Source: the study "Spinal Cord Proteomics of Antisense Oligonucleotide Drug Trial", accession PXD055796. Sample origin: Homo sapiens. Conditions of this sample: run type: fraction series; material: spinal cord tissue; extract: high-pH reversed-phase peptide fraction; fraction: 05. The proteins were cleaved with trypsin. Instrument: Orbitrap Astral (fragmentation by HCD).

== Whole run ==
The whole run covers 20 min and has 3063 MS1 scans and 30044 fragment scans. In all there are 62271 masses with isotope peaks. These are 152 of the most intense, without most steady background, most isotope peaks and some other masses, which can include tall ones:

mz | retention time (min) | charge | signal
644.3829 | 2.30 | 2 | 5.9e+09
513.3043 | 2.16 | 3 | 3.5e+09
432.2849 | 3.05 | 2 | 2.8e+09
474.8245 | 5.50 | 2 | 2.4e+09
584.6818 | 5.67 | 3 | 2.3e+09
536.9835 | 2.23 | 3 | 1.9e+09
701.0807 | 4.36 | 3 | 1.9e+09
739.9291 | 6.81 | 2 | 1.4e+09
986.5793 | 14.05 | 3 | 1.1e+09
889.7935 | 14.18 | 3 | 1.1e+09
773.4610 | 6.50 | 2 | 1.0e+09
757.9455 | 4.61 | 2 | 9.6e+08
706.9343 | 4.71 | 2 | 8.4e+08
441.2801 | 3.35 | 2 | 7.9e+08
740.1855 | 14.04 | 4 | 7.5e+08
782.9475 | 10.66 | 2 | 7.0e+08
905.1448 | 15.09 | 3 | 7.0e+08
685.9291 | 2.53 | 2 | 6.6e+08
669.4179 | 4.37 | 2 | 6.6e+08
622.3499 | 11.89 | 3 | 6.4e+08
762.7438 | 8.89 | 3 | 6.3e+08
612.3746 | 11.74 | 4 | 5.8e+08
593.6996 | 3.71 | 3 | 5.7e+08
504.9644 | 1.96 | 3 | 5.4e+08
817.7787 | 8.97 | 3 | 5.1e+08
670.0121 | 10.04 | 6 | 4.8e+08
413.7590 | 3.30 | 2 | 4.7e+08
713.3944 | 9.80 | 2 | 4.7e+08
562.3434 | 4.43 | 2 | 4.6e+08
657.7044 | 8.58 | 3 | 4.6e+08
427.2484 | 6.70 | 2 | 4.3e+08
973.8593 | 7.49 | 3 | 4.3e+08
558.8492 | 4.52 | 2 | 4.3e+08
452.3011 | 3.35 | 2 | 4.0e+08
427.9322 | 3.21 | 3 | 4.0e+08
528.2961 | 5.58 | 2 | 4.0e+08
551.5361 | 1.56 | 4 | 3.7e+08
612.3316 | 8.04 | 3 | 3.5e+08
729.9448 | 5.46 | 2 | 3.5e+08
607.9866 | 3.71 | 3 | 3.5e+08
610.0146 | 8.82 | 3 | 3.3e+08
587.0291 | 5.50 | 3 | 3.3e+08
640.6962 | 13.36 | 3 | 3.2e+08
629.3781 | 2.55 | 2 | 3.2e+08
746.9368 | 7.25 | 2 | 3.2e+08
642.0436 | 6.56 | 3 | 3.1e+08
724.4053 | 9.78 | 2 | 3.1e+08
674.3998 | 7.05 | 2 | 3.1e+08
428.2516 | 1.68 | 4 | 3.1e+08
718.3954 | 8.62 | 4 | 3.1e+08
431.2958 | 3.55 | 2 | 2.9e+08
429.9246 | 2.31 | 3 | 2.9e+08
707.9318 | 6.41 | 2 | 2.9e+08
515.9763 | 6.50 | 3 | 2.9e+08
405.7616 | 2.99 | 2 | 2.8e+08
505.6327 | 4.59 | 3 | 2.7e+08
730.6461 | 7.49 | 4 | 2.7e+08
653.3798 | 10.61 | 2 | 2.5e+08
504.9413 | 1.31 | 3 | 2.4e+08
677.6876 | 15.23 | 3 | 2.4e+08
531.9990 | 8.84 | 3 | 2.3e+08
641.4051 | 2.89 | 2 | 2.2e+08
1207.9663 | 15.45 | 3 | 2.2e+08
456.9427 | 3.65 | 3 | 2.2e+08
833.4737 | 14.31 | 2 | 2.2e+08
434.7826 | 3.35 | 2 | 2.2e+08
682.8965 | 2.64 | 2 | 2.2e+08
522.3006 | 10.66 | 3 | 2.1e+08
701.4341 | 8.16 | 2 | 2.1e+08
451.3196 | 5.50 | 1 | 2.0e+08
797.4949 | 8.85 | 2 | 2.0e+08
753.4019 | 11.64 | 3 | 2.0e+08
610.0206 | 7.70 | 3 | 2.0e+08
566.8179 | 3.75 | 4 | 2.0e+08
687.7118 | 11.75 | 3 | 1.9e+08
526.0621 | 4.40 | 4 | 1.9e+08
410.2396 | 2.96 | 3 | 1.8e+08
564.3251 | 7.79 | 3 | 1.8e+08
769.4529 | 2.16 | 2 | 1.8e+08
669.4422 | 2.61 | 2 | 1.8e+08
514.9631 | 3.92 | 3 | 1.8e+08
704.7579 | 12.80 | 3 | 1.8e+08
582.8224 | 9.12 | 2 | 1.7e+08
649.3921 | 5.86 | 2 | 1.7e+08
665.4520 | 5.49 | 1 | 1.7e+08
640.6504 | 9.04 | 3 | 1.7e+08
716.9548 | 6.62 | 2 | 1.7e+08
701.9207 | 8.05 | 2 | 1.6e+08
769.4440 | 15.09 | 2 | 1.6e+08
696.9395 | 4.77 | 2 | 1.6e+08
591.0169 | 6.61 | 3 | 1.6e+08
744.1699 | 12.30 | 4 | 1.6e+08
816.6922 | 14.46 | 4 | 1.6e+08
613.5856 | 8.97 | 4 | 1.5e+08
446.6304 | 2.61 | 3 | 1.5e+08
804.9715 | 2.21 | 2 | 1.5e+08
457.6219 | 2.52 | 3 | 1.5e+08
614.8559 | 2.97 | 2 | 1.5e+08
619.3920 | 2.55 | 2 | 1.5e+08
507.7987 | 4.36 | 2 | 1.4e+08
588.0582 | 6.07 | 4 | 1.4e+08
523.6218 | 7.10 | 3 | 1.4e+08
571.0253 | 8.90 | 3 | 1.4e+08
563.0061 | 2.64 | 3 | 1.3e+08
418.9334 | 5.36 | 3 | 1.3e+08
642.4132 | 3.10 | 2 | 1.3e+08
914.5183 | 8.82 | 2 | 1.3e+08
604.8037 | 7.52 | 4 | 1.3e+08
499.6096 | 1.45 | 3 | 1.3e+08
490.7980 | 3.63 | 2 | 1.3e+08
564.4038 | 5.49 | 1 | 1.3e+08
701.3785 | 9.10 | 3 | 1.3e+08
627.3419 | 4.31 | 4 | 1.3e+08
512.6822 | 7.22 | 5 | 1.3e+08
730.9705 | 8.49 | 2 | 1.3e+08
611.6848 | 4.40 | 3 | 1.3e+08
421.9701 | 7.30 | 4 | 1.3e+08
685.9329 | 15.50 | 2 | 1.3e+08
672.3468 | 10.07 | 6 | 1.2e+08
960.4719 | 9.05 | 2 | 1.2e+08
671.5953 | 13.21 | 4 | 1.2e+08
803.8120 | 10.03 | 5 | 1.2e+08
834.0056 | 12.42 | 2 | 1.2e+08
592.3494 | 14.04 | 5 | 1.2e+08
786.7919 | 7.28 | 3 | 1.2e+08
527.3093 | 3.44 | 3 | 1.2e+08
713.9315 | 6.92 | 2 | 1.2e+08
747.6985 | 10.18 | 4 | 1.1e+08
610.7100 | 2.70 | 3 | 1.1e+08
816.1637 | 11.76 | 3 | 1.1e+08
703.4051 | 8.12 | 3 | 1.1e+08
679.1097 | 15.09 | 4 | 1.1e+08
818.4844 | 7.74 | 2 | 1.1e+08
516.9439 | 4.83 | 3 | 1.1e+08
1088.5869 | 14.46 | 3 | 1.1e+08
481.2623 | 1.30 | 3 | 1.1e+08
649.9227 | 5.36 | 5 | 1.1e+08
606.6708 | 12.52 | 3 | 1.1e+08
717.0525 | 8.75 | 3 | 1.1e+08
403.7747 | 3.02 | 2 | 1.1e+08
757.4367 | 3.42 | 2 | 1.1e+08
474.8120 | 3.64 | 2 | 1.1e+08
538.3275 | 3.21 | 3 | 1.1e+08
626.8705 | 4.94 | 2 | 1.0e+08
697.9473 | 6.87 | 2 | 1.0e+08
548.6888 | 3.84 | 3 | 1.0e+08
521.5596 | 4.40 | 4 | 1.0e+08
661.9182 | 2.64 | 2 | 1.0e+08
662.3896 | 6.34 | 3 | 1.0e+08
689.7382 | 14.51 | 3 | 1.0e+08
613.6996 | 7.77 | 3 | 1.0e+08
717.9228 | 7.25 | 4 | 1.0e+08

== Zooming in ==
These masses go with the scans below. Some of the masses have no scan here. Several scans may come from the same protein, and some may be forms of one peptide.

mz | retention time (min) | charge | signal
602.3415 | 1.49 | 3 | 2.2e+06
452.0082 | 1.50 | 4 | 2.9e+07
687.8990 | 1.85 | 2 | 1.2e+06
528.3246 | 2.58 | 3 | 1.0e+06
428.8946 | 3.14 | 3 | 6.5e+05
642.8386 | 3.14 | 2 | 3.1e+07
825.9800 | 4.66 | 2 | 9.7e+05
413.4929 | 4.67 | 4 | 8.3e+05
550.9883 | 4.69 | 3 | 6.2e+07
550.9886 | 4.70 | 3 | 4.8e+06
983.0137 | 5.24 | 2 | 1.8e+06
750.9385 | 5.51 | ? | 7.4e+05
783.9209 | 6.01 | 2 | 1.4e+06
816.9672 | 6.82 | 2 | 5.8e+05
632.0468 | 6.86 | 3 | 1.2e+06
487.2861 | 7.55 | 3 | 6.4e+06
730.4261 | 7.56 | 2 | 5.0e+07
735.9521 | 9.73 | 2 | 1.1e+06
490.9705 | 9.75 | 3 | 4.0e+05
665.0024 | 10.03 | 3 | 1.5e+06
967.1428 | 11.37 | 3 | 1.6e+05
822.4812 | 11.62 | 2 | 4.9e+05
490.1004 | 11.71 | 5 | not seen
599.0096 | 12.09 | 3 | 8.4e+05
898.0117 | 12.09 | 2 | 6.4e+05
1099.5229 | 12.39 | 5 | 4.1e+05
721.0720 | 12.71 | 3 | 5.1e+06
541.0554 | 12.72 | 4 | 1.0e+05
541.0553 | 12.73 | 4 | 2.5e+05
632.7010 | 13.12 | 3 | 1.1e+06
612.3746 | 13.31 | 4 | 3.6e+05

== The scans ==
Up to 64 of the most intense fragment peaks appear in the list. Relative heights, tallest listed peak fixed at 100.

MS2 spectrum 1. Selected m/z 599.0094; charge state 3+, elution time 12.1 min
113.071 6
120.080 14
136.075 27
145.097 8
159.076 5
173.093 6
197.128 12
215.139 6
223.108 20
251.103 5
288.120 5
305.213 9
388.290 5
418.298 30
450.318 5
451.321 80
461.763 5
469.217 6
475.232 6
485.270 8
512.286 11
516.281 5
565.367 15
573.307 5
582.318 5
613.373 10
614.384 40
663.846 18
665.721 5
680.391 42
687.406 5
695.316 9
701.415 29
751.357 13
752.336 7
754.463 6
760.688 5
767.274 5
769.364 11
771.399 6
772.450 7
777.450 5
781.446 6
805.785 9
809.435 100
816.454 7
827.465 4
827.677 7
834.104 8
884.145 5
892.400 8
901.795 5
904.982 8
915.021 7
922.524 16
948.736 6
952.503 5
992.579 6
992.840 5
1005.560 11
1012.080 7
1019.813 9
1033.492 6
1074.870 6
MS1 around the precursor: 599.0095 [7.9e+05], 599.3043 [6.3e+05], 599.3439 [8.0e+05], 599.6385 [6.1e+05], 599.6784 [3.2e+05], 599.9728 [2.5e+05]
Labelled peaks:
451.32,y1
614.38,y2
701.42,y3
772.45,y4
418.30,b1
565.37,b2
680.39,b3
809.44,b4
922.52,b5
1005.56,b6-H2O
781.45,a4
145.10,internal-TA-CO
159.08,internal-AS
173.09,internal-TA
197.13,internal-LT-H2O
215.14,internal-LT
223.11,internal-SY-CO
251.10,internal-SY
120.08,imm(F)
136.08,imm(Y)
305.21,whole tag
Interpretation: [+304.2071]-LFDELTASYK[+304.2071]
Assignment confidence: 99%
Source protein: Serine/threonine-protein phosphatase 2A 56 kDa regulatory subunit beta isoform (PPP2R5B, Q15173)

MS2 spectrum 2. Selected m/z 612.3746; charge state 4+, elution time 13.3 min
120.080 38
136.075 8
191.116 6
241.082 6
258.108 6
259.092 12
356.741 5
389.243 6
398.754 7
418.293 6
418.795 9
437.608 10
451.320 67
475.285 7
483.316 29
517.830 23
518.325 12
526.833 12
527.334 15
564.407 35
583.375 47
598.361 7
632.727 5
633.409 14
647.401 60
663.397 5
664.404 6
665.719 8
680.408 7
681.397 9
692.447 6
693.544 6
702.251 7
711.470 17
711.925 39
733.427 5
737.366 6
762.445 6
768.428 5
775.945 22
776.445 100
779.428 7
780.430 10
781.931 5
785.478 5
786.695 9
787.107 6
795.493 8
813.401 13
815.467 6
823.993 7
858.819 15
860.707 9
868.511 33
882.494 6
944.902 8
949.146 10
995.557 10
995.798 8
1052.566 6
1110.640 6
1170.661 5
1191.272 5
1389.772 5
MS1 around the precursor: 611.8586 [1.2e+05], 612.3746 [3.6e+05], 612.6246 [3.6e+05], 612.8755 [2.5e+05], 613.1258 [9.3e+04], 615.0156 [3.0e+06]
Labelled peaks:
451.32,y1
564.41,y2
711.47,y3
418.80,b2^2
483.32,b3^2
526.83,b4^2
583.38,b5^2
647.40,b6^2
711.93,b7^2
776.45,b8^2
868.51,b10^2
517.83,b4-H2O^2
518.33,b4-NH3^2
241.08,internal-EE-H2O
258.11,internal-QE
259.09,internal-EE
120.08,imm(F)
527.33,b4^2 isotope
Interpretation: [+304.2071]-K[+304.2071]VESLQEEIAFLK[+304.2071]
Assignment confidence: 99%
Source protein: Vimentin (VIM, P08670)

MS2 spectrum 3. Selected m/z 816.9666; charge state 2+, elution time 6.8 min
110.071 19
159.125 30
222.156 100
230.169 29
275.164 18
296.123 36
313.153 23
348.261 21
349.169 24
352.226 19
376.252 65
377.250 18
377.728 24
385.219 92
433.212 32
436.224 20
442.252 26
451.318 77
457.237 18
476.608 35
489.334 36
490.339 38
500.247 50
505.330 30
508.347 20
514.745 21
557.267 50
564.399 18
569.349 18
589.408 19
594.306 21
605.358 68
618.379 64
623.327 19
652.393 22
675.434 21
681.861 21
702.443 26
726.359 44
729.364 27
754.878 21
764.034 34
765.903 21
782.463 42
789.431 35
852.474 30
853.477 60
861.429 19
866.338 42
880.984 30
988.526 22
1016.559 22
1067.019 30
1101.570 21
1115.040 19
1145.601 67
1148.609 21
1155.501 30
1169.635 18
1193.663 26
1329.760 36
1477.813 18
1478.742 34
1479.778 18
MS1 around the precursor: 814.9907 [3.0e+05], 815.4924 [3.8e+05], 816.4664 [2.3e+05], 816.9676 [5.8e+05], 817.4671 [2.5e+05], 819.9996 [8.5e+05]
Labelled peaks:
451.32,y1
564.40,y2
376.25,b1
489.33,b2
618.38,b3
852.47,b5
348.26,a1
Interpretation: [+304.2071]-ALEYAC[+57.0215]GIK[+304.2071]
Assignment confidence: 90%
Source protein: Phospholysine phosphohistidine inorganic pyrophosphate phosphatase (LHPP, Q9H008)

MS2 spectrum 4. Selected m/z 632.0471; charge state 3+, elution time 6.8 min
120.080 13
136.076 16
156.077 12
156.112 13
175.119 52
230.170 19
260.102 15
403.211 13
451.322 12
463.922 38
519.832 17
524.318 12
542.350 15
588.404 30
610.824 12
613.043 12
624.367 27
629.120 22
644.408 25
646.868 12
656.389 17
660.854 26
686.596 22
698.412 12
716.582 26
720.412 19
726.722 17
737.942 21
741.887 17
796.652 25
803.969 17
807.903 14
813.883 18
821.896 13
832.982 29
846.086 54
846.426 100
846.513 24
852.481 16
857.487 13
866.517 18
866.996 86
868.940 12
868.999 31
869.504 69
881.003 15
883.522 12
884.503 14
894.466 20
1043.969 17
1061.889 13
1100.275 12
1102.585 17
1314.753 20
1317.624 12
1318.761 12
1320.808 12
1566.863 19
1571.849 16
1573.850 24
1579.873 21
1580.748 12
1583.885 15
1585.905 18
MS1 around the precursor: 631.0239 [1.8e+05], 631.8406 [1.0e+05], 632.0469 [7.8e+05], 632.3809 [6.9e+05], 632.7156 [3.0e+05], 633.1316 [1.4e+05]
Labelled peaks:
175.12,y1
644.41,y6
737.94,y11^2
519.83,b4^2
803.97,b10^2
Interpretation: [+304.2071]-DVSK[+304.2071]PDLTAALR
Assignment confidence: 50%
Alternative assignments: something else (confidence 50%)
Source protein: Vimentin (VIM, P08670), if the peptide is right

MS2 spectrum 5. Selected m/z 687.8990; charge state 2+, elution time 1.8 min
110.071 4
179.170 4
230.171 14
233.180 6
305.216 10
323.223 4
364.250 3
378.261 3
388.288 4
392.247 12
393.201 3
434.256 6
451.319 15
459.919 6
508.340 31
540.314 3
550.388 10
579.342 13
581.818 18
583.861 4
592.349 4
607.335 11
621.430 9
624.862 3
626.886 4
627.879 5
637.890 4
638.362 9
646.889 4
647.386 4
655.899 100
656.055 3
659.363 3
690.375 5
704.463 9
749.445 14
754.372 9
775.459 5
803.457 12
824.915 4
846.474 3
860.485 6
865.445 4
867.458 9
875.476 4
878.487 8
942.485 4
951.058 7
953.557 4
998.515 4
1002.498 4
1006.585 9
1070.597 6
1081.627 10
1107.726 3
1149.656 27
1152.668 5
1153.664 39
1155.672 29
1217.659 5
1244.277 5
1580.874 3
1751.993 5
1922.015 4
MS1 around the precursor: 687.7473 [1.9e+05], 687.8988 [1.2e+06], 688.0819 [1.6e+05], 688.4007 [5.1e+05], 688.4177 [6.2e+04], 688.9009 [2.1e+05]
Labelled peaks:
451.32,y1
508.34,y2
621.43,y3
392.25,b1
607.34,b3
754.37,b4
867.46,b5
704.46,y4-CH4SO
690.38,b4-CH4SO
803.46,b5-CH4SO
860.49,b6-CH4SO
364.25,a1
579.34,a3
655.90,p-CH4SO^2
305.22,whole tag
Interpretation: [+304.2071]-SSQM[+15.9949]IGK[+304.2071]
Assignment confidence: 98%
Source protein: Succinate--CoA ligase [ADP-forming] subunit beta, mitochondrial (SUCLA2, Q9P2R7)

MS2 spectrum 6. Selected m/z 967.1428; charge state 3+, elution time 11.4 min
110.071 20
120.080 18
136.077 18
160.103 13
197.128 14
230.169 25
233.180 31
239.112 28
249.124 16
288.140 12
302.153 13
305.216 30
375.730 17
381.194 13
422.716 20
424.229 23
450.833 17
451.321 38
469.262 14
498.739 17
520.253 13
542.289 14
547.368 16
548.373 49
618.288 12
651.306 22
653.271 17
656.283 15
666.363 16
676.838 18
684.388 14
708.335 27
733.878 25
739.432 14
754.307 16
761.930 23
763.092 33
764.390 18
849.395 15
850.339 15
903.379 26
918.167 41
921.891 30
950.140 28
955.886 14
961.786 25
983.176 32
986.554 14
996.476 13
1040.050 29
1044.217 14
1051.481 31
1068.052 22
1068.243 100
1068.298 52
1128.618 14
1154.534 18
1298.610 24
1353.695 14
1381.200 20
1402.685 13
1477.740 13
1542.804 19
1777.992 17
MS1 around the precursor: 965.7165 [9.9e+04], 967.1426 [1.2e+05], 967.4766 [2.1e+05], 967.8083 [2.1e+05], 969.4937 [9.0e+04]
Labelled peaks:
451.32,y1
548.37,y2
676.84,y9^2
651.31,b3
764.39,b4
110.07,imm(H)
120.08,imm(F)
136.08,imm(Y)
305.22,whole tag
Interpretation: [+304.2071]-GEC[+57.0215]LYC[+57.0215]FVTLC[+57.0215]DGHTFSPK[+304.2071]
Assignment confidence: 90%
Source protein: Acetyl-coenzyme A synthetase, cytoplasmic (ACSS2, Q9NR19)

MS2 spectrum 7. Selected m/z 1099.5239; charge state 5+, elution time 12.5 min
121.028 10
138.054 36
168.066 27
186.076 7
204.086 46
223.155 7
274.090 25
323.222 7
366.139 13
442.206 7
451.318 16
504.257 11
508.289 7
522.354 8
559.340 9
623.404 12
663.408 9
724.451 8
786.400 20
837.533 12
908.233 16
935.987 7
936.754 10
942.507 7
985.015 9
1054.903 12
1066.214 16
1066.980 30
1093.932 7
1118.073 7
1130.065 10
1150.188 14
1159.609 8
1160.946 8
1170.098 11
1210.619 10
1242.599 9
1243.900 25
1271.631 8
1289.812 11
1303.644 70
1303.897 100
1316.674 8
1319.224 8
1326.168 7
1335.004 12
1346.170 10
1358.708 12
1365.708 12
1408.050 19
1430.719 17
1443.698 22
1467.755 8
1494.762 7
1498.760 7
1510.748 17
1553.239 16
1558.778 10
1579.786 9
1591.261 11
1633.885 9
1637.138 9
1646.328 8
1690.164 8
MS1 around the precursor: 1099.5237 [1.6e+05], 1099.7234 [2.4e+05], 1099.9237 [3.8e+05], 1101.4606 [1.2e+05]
Labelled peaks: nothing assigned
Interpretation: unassigned

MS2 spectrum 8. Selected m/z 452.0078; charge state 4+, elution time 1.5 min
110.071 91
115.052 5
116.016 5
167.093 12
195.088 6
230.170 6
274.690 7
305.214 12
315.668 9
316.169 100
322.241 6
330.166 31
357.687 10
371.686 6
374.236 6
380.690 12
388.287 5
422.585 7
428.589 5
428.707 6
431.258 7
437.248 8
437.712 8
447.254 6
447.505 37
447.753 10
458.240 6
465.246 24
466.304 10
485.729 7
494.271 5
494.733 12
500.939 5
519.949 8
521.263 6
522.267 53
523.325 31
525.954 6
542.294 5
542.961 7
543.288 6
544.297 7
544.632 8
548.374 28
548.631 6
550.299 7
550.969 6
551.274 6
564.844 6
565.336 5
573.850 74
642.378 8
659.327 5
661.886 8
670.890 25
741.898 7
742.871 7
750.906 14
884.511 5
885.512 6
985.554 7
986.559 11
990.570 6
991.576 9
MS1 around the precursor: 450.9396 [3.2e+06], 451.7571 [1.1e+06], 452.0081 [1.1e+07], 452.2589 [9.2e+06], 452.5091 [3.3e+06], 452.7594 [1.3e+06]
Labelled peaks:
548.37,y2
274.69,y2^2
466.30,y5^2
523.33,y6^2
573.85,y7^2
642.38,y8^2
428.59,y8^3
670.89,y9^2
465.25,b1
522.27,b2
659.33,b3
330.17,b3^2
380.69,b4^2
437.71,b5^2
494.73,b6^2
551.27,b7^2
564.84,y7-H2O^2
565.34,y7-NH3^2
661.89,y9-H2O^2
371.69,b4-H2O^2
428.71,b5-H2O^2
485.73,b6-H2O^2
437.25,a1
494.27,a2
447.51,p-H2O^4
447.75,p-NH3^4
167.09,internal-GH-CO
195.09,internal-GH
110.07,imm(H)
305.21,whole tag
Interpretation: [+304.2071]-C[+57.0215]GHTNNLRPK[+304.2071]
Assignment confidence: 99%
Source protein: Ubiquitin-ribosomal protein eL40 fusion protein (UBA52, P62987)

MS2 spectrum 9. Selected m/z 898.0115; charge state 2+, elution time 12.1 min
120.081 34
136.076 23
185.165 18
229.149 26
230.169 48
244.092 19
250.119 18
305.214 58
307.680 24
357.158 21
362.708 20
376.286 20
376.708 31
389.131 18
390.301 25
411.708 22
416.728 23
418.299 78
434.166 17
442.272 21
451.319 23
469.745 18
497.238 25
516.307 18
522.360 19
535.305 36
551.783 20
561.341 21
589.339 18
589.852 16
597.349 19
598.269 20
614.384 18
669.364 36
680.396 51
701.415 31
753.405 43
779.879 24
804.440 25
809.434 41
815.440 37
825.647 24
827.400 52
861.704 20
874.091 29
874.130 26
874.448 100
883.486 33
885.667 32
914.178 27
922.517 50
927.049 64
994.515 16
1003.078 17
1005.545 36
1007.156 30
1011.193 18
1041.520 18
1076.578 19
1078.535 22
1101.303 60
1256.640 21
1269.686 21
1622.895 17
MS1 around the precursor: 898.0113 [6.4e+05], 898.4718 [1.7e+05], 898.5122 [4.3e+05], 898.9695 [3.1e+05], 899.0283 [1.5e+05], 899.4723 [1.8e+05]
Same neutral mass as scan 1, at another charge and at about the same time. Recurring here: scan 1's b1, b3, b4, b5, y1, y2 and y3.
Labelled peaks:
451.32,y1
614.38,y2
701.42,y3
418.30,b1
680.40,b3
809.43,b4
922.52,b5
390.30,a1
120.08,imm(F)
136.08,imm(Y)
305.21,whole tag
Interpretation: [+304.2071]-LFDELTASYK[+304.2071]
Assignment confidence: 99%
Source protein: Serine/threonine-protein phosphatase 2A 56 kDa regulatory subunit beta isoform (PPP2R5B, Q15173)

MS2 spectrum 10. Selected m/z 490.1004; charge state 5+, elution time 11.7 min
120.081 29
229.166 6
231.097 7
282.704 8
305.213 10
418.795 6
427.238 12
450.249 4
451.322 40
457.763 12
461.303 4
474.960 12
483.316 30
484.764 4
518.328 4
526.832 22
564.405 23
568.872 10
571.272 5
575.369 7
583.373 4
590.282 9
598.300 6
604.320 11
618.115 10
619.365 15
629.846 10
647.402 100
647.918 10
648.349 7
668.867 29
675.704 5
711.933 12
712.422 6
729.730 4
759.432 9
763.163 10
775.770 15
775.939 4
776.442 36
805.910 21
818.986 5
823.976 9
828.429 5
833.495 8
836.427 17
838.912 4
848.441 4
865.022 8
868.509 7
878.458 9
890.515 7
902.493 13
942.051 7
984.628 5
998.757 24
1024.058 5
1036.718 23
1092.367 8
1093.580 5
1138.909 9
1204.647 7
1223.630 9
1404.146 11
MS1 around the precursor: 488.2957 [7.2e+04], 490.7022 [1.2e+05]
The same neutral mass as scan 2, at another charge, but 2 min earlier. Recurring here: scan 2's b4^2, b5^2, b6^2, b7^2, b8^2, b10^2, y1 and y2.
Labelled peaks:
451.32,y1
564.41,y2
282.70,y2^2
418.80,b2^2
483.32,b3^2
526.83,b4^2
583.37,b5^2
647.40,b6^2
711.93,b7^2
776.44,b8^2
868.51,b10^2
942.05,b11^2
518.33,b4-NH3^2
823.98,b9-H2O^2
120.08,imm(F)
305.21,whole tag
Interpretation: [+304.2071]-K[+304.2071]VESLQEEIAFLK[+304.2071]
Assignment confidence: 99%
Source protein: Vimentin (VIM, P08670)

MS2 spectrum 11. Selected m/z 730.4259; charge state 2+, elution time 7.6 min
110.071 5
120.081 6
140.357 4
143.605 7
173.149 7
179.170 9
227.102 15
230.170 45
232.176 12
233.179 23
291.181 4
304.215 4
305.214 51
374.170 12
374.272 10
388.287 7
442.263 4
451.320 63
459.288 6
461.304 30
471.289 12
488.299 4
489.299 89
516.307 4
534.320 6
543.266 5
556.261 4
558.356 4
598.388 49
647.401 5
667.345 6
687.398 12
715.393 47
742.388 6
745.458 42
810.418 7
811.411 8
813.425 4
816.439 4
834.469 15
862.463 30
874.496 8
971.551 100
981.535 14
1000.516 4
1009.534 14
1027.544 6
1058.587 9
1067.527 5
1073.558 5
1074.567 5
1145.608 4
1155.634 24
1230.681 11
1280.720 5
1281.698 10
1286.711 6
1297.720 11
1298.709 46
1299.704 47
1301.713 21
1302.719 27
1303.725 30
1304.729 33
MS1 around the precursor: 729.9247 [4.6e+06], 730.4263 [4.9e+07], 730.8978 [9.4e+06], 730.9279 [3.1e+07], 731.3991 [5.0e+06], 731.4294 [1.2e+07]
Labelled peaks:
451.32,y1
598.39,y2
745.46,y3
874.50,y4
971.55,y5
1058.59,y6
489.30,b2
715.39,b4
862.46,b5
1009.53,b6
471.29,b2-H2O
374.27,a1
461.30,a2
558.36,a3
687.40,a4
834.47,a5
981.54,a6
227.10,internal-PE
374.17,internal-PEF
120.08,imm(F)
305.21,whole tag
Interpretation: [+304.2071]-PSPEFFK[+304.2071]
Assignment confidence: 99%
Source protein: Phospholysine phosphohistidine inorganic pyrophosphate phosphatase (LHPP, Q9H008)

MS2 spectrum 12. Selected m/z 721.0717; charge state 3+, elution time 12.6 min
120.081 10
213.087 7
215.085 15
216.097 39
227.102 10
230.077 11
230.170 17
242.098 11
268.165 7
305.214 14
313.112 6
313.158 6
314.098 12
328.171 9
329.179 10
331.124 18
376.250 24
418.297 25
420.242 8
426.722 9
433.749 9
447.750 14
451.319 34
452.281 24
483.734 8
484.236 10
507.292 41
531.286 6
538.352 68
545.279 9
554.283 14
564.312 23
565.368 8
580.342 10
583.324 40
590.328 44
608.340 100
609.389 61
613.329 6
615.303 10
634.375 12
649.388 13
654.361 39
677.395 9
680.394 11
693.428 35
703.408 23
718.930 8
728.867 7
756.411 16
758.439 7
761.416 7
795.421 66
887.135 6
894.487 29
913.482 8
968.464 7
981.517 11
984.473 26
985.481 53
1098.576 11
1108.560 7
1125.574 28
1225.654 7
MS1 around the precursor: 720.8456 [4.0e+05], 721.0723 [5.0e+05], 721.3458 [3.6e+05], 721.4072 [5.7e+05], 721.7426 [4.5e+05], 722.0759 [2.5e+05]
Labelled peaks:
451.32,y1
538.35,y2
609.39,y3
418.30,b1
565.37,b2
680.39,b3
795.42,b4
894.49,b5
981.52,b6
1125.57,b8
329.18,internal-SQL
120.08,imm(F)
305.21,whole tag
Interpretation: [+304.2071]-IFDDVSSGVSQLASK[+304.2071]
Assignment confidence: 99%
Source protein: ADP-ribosylation factor GTPase-activating protein 1 (ARFGAP1, Q8N6T3)

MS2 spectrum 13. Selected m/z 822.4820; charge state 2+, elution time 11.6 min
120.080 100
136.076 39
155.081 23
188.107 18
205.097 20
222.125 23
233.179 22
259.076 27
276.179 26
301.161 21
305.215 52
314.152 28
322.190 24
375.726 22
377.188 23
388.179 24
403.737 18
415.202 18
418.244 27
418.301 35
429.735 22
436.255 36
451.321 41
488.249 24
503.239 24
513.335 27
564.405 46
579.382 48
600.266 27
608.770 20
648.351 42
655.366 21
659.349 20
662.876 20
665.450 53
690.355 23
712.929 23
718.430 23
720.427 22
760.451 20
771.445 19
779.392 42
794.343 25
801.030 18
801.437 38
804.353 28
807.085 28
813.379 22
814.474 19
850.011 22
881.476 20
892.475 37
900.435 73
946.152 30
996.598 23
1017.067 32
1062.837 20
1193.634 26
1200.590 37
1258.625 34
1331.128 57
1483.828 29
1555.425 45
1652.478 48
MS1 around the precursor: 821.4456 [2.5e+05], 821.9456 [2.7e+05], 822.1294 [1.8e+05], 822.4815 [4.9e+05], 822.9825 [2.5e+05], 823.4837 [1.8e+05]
Labelled peaks:
451.32,y1
564.41,y2
665.45,y3
996.60,y6
418.30,b1
648.35,b3
779.39,b4
892.48,b5
1193.63,b8
305.22,whole tag
Interpretation: [+304.2071]-LDDMISTLK[+304.2071]
Assignment confidence: 99%
Source protein: T-complex protein 1 subunit gamma (CCT3, P49368)

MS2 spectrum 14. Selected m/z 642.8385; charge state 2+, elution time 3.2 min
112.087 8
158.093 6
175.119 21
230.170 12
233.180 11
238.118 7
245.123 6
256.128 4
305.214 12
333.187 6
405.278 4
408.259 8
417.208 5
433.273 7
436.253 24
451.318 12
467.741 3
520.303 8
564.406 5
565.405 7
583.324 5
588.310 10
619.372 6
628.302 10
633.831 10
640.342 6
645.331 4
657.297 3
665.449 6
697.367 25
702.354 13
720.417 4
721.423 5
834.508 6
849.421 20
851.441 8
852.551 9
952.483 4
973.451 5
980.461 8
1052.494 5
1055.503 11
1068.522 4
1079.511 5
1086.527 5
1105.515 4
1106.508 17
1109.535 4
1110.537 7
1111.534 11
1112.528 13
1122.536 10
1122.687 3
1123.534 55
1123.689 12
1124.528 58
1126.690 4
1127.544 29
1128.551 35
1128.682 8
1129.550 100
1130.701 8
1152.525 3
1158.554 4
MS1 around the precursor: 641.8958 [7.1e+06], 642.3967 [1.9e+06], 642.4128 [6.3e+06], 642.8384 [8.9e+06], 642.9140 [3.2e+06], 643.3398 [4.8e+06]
Labelled peaks:
175.12,y1
333.19,y3
588.31,y6
645.33,y7
702.35,y8
849.42,y9
436.25,b1
583.32,b2
640.34,b3
697.37,b4
851.44,b6
952.48,b7
158.09,y1-NH3
245.12,y2-NH3
417.21,y4-NH3
628.30,y7-NH3
408.26,a1
633.83,p-H2O^2
238.12,internal-PGT-H2O
256.13,internal-PGT
112.09,imm(R-NH3)
305.21,whole tag
Interpretation: [+304.2071]-MFGGPGTASR
Assignment confidence: 99%
Source protein: Vimentin (VIM, P08670)

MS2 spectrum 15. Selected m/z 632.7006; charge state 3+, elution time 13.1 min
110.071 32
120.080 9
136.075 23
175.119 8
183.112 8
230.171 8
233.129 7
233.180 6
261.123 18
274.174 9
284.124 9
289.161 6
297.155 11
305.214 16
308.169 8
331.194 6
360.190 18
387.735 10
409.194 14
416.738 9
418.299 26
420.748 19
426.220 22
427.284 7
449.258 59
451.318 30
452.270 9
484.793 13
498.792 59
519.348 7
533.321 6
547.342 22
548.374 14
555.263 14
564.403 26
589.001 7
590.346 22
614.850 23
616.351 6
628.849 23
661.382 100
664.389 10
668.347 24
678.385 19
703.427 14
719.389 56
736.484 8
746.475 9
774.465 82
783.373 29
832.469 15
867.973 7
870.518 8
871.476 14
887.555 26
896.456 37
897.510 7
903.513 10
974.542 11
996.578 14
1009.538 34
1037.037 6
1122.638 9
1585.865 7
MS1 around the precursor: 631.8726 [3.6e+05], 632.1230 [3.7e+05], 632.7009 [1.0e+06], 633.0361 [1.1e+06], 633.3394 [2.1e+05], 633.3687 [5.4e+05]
Labelled peaks:
175.12,y1
289.16,y2
426.22,y3
555.26,y4
668.35,y5
783.37,y6
896.46,y7
1009.54,y8
418.30,b1
547.34,b2
661.38,b3
774.47,b4
887.56,b5
409.19,y3-NH3
870.52,b5-NH3
519.35,a2
746.48,a4
110.07,imm(H)
305.21,whole tag
Interpretation: [+304.2071]-LENLLLLDLQ[+0.9840]HNR
Assignment confidence: 99%
Source protein: Prolargin (PRELP, P51888)

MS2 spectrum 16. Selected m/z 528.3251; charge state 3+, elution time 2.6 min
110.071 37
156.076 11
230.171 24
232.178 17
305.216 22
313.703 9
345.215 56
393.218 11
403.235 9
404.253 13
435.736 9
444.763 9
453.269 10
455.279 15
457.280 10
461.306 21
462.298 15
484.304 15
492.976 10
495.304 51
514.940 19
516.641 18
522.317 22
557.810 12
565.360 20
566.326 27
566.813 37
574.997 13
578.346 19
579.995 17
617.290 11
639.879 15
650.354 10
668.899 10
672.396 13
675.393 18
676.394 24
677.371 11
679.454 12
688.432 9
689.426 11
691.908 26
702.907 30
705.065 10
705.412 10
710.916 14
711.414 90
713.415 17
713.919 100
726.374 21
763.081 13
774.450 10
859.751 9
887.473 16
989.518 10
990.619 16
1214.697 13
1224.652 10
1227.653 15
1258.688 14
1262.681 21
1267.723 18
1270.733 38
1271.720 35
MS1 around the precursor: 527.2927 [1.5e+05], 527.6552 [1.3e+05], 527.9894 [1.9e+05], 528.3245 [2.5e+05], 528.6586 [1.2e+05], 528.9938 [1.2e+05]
Labelled peaks: nothing assigned
Interpretation: no peptide assigned

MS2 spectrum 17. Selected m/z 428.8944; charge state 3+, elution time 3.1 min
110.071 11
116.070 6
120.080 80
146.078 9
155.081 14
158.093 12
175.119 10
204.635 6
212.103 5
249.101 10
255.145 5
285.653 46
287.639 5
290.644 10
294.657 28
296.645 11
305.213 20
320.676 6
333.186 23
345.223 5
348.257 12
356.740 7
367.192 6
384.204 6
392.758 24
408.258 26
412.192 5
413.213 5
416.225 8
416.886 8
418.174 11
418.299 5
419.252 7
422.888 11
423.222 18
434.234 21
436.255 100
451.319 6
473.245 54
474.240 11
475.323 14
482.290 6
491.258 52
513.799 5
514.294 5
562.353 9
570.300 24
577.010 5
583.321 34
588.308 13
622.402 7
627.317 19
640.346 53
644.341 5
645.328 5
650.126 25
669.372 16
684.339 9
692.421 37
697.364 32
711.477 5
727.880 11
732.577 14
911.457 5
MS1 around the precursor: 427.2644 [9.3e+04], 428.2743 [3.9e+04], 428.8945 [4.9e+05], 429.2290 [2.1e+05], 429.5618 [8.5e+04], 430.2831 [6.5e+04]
The same neutral mass as scan 14, at another charge and at about the same time. Recurring here: scan 14's b1, b2, b3, b4, y1, y3, y6 and y7.
Labelled peaks:
175.12,y1
333.19,y3
434.23,y4
491.26,y5
588.31,y6
294.66,y6^2
645.33,y7
436.26,b1
583.32,b2
640.35,b3
697.36,b4
158.09,y1-NH3
416.23,y4-H2O
473.25,y5-H2O
570.30,y6-H2O
285.65,y6-H2O^2
627.32,y7-H2O
684.34,y8-H2O
408.26,a1
669.37,a4
422.89,p-H2O^3
423.22,p-NH3^3
155.08,internal-GP
212.10,internal-GGP
120.08,imm(F)
305.21,whole tag
Interpretation: [+304.2071]-MFGGPGTASR
Assignment confidence: 99%
Source protein: Vimentin (VIM, P08670)

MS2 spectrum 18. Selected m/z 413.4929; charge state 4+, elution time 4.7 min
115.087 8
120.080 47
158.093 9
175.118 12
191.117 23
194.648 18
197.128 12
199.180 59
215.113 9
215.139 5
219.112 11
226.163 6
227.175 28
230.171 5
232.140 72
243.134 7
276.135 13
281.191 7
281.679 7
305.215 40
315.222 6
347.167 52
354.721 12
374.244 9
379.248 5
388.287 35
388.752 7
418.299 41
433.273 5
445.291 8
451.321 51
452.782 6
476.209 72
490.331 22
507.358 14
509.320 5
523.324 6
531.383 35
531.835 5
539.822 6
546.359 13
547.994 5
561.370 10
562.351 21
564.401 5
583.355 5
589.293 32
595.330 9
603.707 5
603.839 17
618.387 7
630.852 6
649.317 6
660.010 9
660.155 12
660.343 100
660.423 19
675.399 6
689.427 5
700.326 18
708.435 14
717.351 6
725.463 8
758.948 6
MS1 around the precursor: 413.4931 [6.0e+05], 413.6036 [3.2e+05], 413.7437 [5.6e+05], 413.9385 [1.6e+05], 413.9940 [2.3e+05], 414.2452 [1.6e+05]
Labelled peaks:
175.12,y1
232.14,y2
347.17,y3
476.21,y4
589.29,y5
717.35,y6
603.84,y8^2
227.18,b2
374.24,b3
531.84,b7^2
158.09,y1-NH3
215.11,y2-NH3
700.33,y6-NH3
595.33,y8-NH3^2
630.85,y9-NH3^2
523.32,b7-NH3^2
199.18,a2
191.12,internal-FA-CO
215.14,internal-LE-CO
219.11,internal-FA
243.13,internal-LE
276.14,internal-FAG
490.33,internal-GK[+304.2071]
561.37,internal-K[+304.2071]Q
618.39,internal-GK[+304.2071]Q
689.43,internal-AGK[+304.2071]Q
708.44,internal-FAGK[+304.2071]
120.08,imm(F)
305.22,whole tag
Interpretation: LIFAGK[+304.2071]QLEDGR
Assignment confidence: 99%
Source protein: Ubiquitin-ribosomal protein eL40 fusion protein (UBA52, P62987) (or a close relative)

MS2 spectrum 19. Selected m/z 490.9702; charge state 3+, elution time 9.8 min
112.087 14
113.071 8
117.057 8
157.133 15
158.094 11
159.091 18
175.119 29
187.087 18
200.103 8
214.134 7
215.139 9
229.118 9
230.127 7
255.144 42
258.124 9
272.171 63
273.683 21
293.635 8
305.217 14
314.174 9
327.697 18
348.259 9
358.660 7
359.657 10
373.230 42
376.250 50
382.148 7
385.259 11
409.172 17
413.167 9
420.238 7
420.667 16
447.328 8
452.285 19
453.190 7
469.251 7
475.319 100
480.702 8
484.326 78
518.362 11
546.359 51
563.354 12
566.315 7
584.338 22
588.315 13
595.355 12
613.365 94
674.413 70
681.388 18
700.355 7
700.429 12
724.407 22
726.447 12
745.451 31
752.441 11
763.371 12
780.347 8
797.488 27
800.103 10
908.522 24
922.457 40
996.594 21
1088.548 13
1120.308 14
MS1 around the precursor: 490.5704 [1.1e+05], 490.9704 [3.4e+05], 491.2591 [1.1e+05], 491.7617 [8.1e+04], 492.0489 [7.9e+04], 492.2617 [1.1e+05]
Labelled peaks:
175.12,y1
272.17,y2
385.26,y3
484.33,y4
613.37,y5
726.45,y6
797.49,y7
996.59,y9
376.25,b1
475.32,b2
546.36,b3
674.41,b4
745.45,b5
158.09,y1-NH3
255.14,y2-NH3
595.36,y5-H2O
908.52,y8-NH3
348.26,a1
447.33,a2
518.36,a3
200.10,internal-AQ
229.12,internal-EV
112.09,imm(R-NH3)
Interpretation: [+304.2071]-AVAQALEVIPR
Assignment confidence: 99%
Source protein: T-complex protein 1 subunit gamma (CCT3, P49368)

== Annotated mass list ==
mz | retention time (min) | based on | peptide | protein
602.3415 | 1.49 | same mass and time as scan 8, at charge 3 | [+304.2071]-C[+57.0215]GHTNNLRPK[+304.2071] | UBA52
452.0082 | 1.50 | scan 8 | [+304.2071]-C[+57.0215]GHTNNLRPK[+304.2071] | UBA52
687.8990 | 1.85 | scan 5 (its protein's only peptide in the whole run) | [+304.2071]-SSQM[+15.9949]IGK[+304.2071] | SUCLA2 (rests on one peptide)
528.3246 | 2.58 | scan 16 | no label | -
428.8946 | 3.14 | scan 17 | [+304.2071]-MFGGPGTASR | VIM
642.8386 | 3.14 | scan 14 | [+304.2071]-MFGGPGTASR | VIM
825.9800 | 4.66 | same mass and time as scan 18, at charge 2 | LIFAGK[+304.2071]QLEDGR | UBA52 (or a close relative)
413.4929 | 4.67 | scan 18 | LIFAGK[+304.2071]QLEDGR | UBA52 (or a close relative)
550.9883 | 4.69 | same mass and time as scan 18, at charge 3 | LIFAGK[+304.2071]QLEDGR | UBA52 (or a close relative)
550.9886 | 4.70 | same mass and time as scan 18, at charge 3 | LIFAGK[+304.2071]QLEDGR | UBA52 (or a close relative)
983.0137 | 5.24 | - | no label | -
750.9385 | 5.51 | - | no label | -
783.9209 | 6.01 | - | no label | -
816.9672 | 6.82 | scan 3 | [+304.2071]-ALEYAC[+57.0215]GIK[+304.2071] | LHPP
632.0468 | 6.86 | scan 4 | [+304.2071]-DVSK[+304.2071]PDLTAALR (uncertain) | VIM, if the peptide is right
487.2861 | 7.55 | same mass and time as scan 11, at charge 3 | [+304.2071]-PSPEFFK[+304.2071] | LHPP
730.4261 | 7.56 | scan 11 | [+304.2071]-PSPEFFK[+304.2071] | LHPP
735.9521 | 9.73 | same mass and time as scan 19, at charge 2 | [+304.2071]-AVAQALEVIPR | CCT3
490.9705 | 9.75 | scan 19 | [+304.2071]-AVAQALEVIPR | CCT3
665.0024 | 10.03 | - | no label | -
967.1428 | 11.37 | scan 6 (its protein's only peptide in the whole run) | [+304.2071]-GEC[+57.0215]LYC[+57.0215]FVTLC[+57.0215]DGHTFSPK[+304.2071] | ACSS2 (rests on one peptide)
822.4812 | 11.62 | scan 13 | [+304.2071]-LDDMISTLK[+304.2071] | CCT3
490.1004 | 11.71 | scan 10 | [+304.2071]-K[+304.2071]VESLQEEIAFLK[+304.2071] | VIM
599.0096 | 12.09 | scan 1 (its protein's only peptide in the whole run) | [+304.2071]-LFDELTASYK[+304.2071] | PPP2R5B (rests on one peptide)
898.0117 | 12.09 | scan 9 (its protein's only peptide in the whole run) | [+304.2071]-LFDELTASYK[+304.2071] | PPP2R5B (rests on one peptide)
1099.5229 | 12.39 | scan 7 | no label | -
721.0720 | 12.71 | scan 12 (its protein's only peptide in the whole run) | [+304.2071]-IFDDVSSGVSQLASK[+304.2071] | ARFGAP1 (rests on one peptide)
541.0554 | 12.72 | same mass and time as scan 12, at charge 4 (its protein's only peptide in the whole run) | [+304.2071]-IFDDVSSGVSQLASK[+304.2071] | ARFGAP1 (rests on one peptide)
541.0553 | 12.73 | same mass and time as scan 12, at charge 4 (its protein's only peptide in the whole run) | [+304.2071]-IFDDVSSGVSQLASK[+304.2071] | ARFGAP1 (rests on one peptide)
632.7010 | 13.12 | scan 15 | [+304.2071]-LENLLLLDLQ[+0.9840]HNR | PRELP
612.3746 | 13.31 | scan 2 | [+304.2071]-K[+304.2071]VESLQEEIAFLK[+304.2071] | VIM

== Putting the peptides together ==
- Scans 2, 10, 14 and 17: 2 peptides of Vimentin (VIM, P08670). These scans cover residues 14-23 and 223-235 of its 466 residues. Scan 4 may belong here too.
- Scans 3 and 11: 2 peptides of Phospholysine phosphohistidine inorganic pyrophosphate phosphatase (LHPP, Q9H008). These scans cover residues 175-183 and 190-196 of its 270 residues.
- Scans 8 and 18: 2 peptides of Ubiquitin-ribosomal protein eL40 fusion protein (UBA52, P62987). These scans cover residues 43-54 and 115-124 of its 128 residues. 1 of the peptides could also come from a close relative.
- Scans 13 and 19: 2 peptides of T-complex protein 1 subunit gamma (CCT3, P49368). These scans cover residues 130-138 and 439-449 of its 545 residues.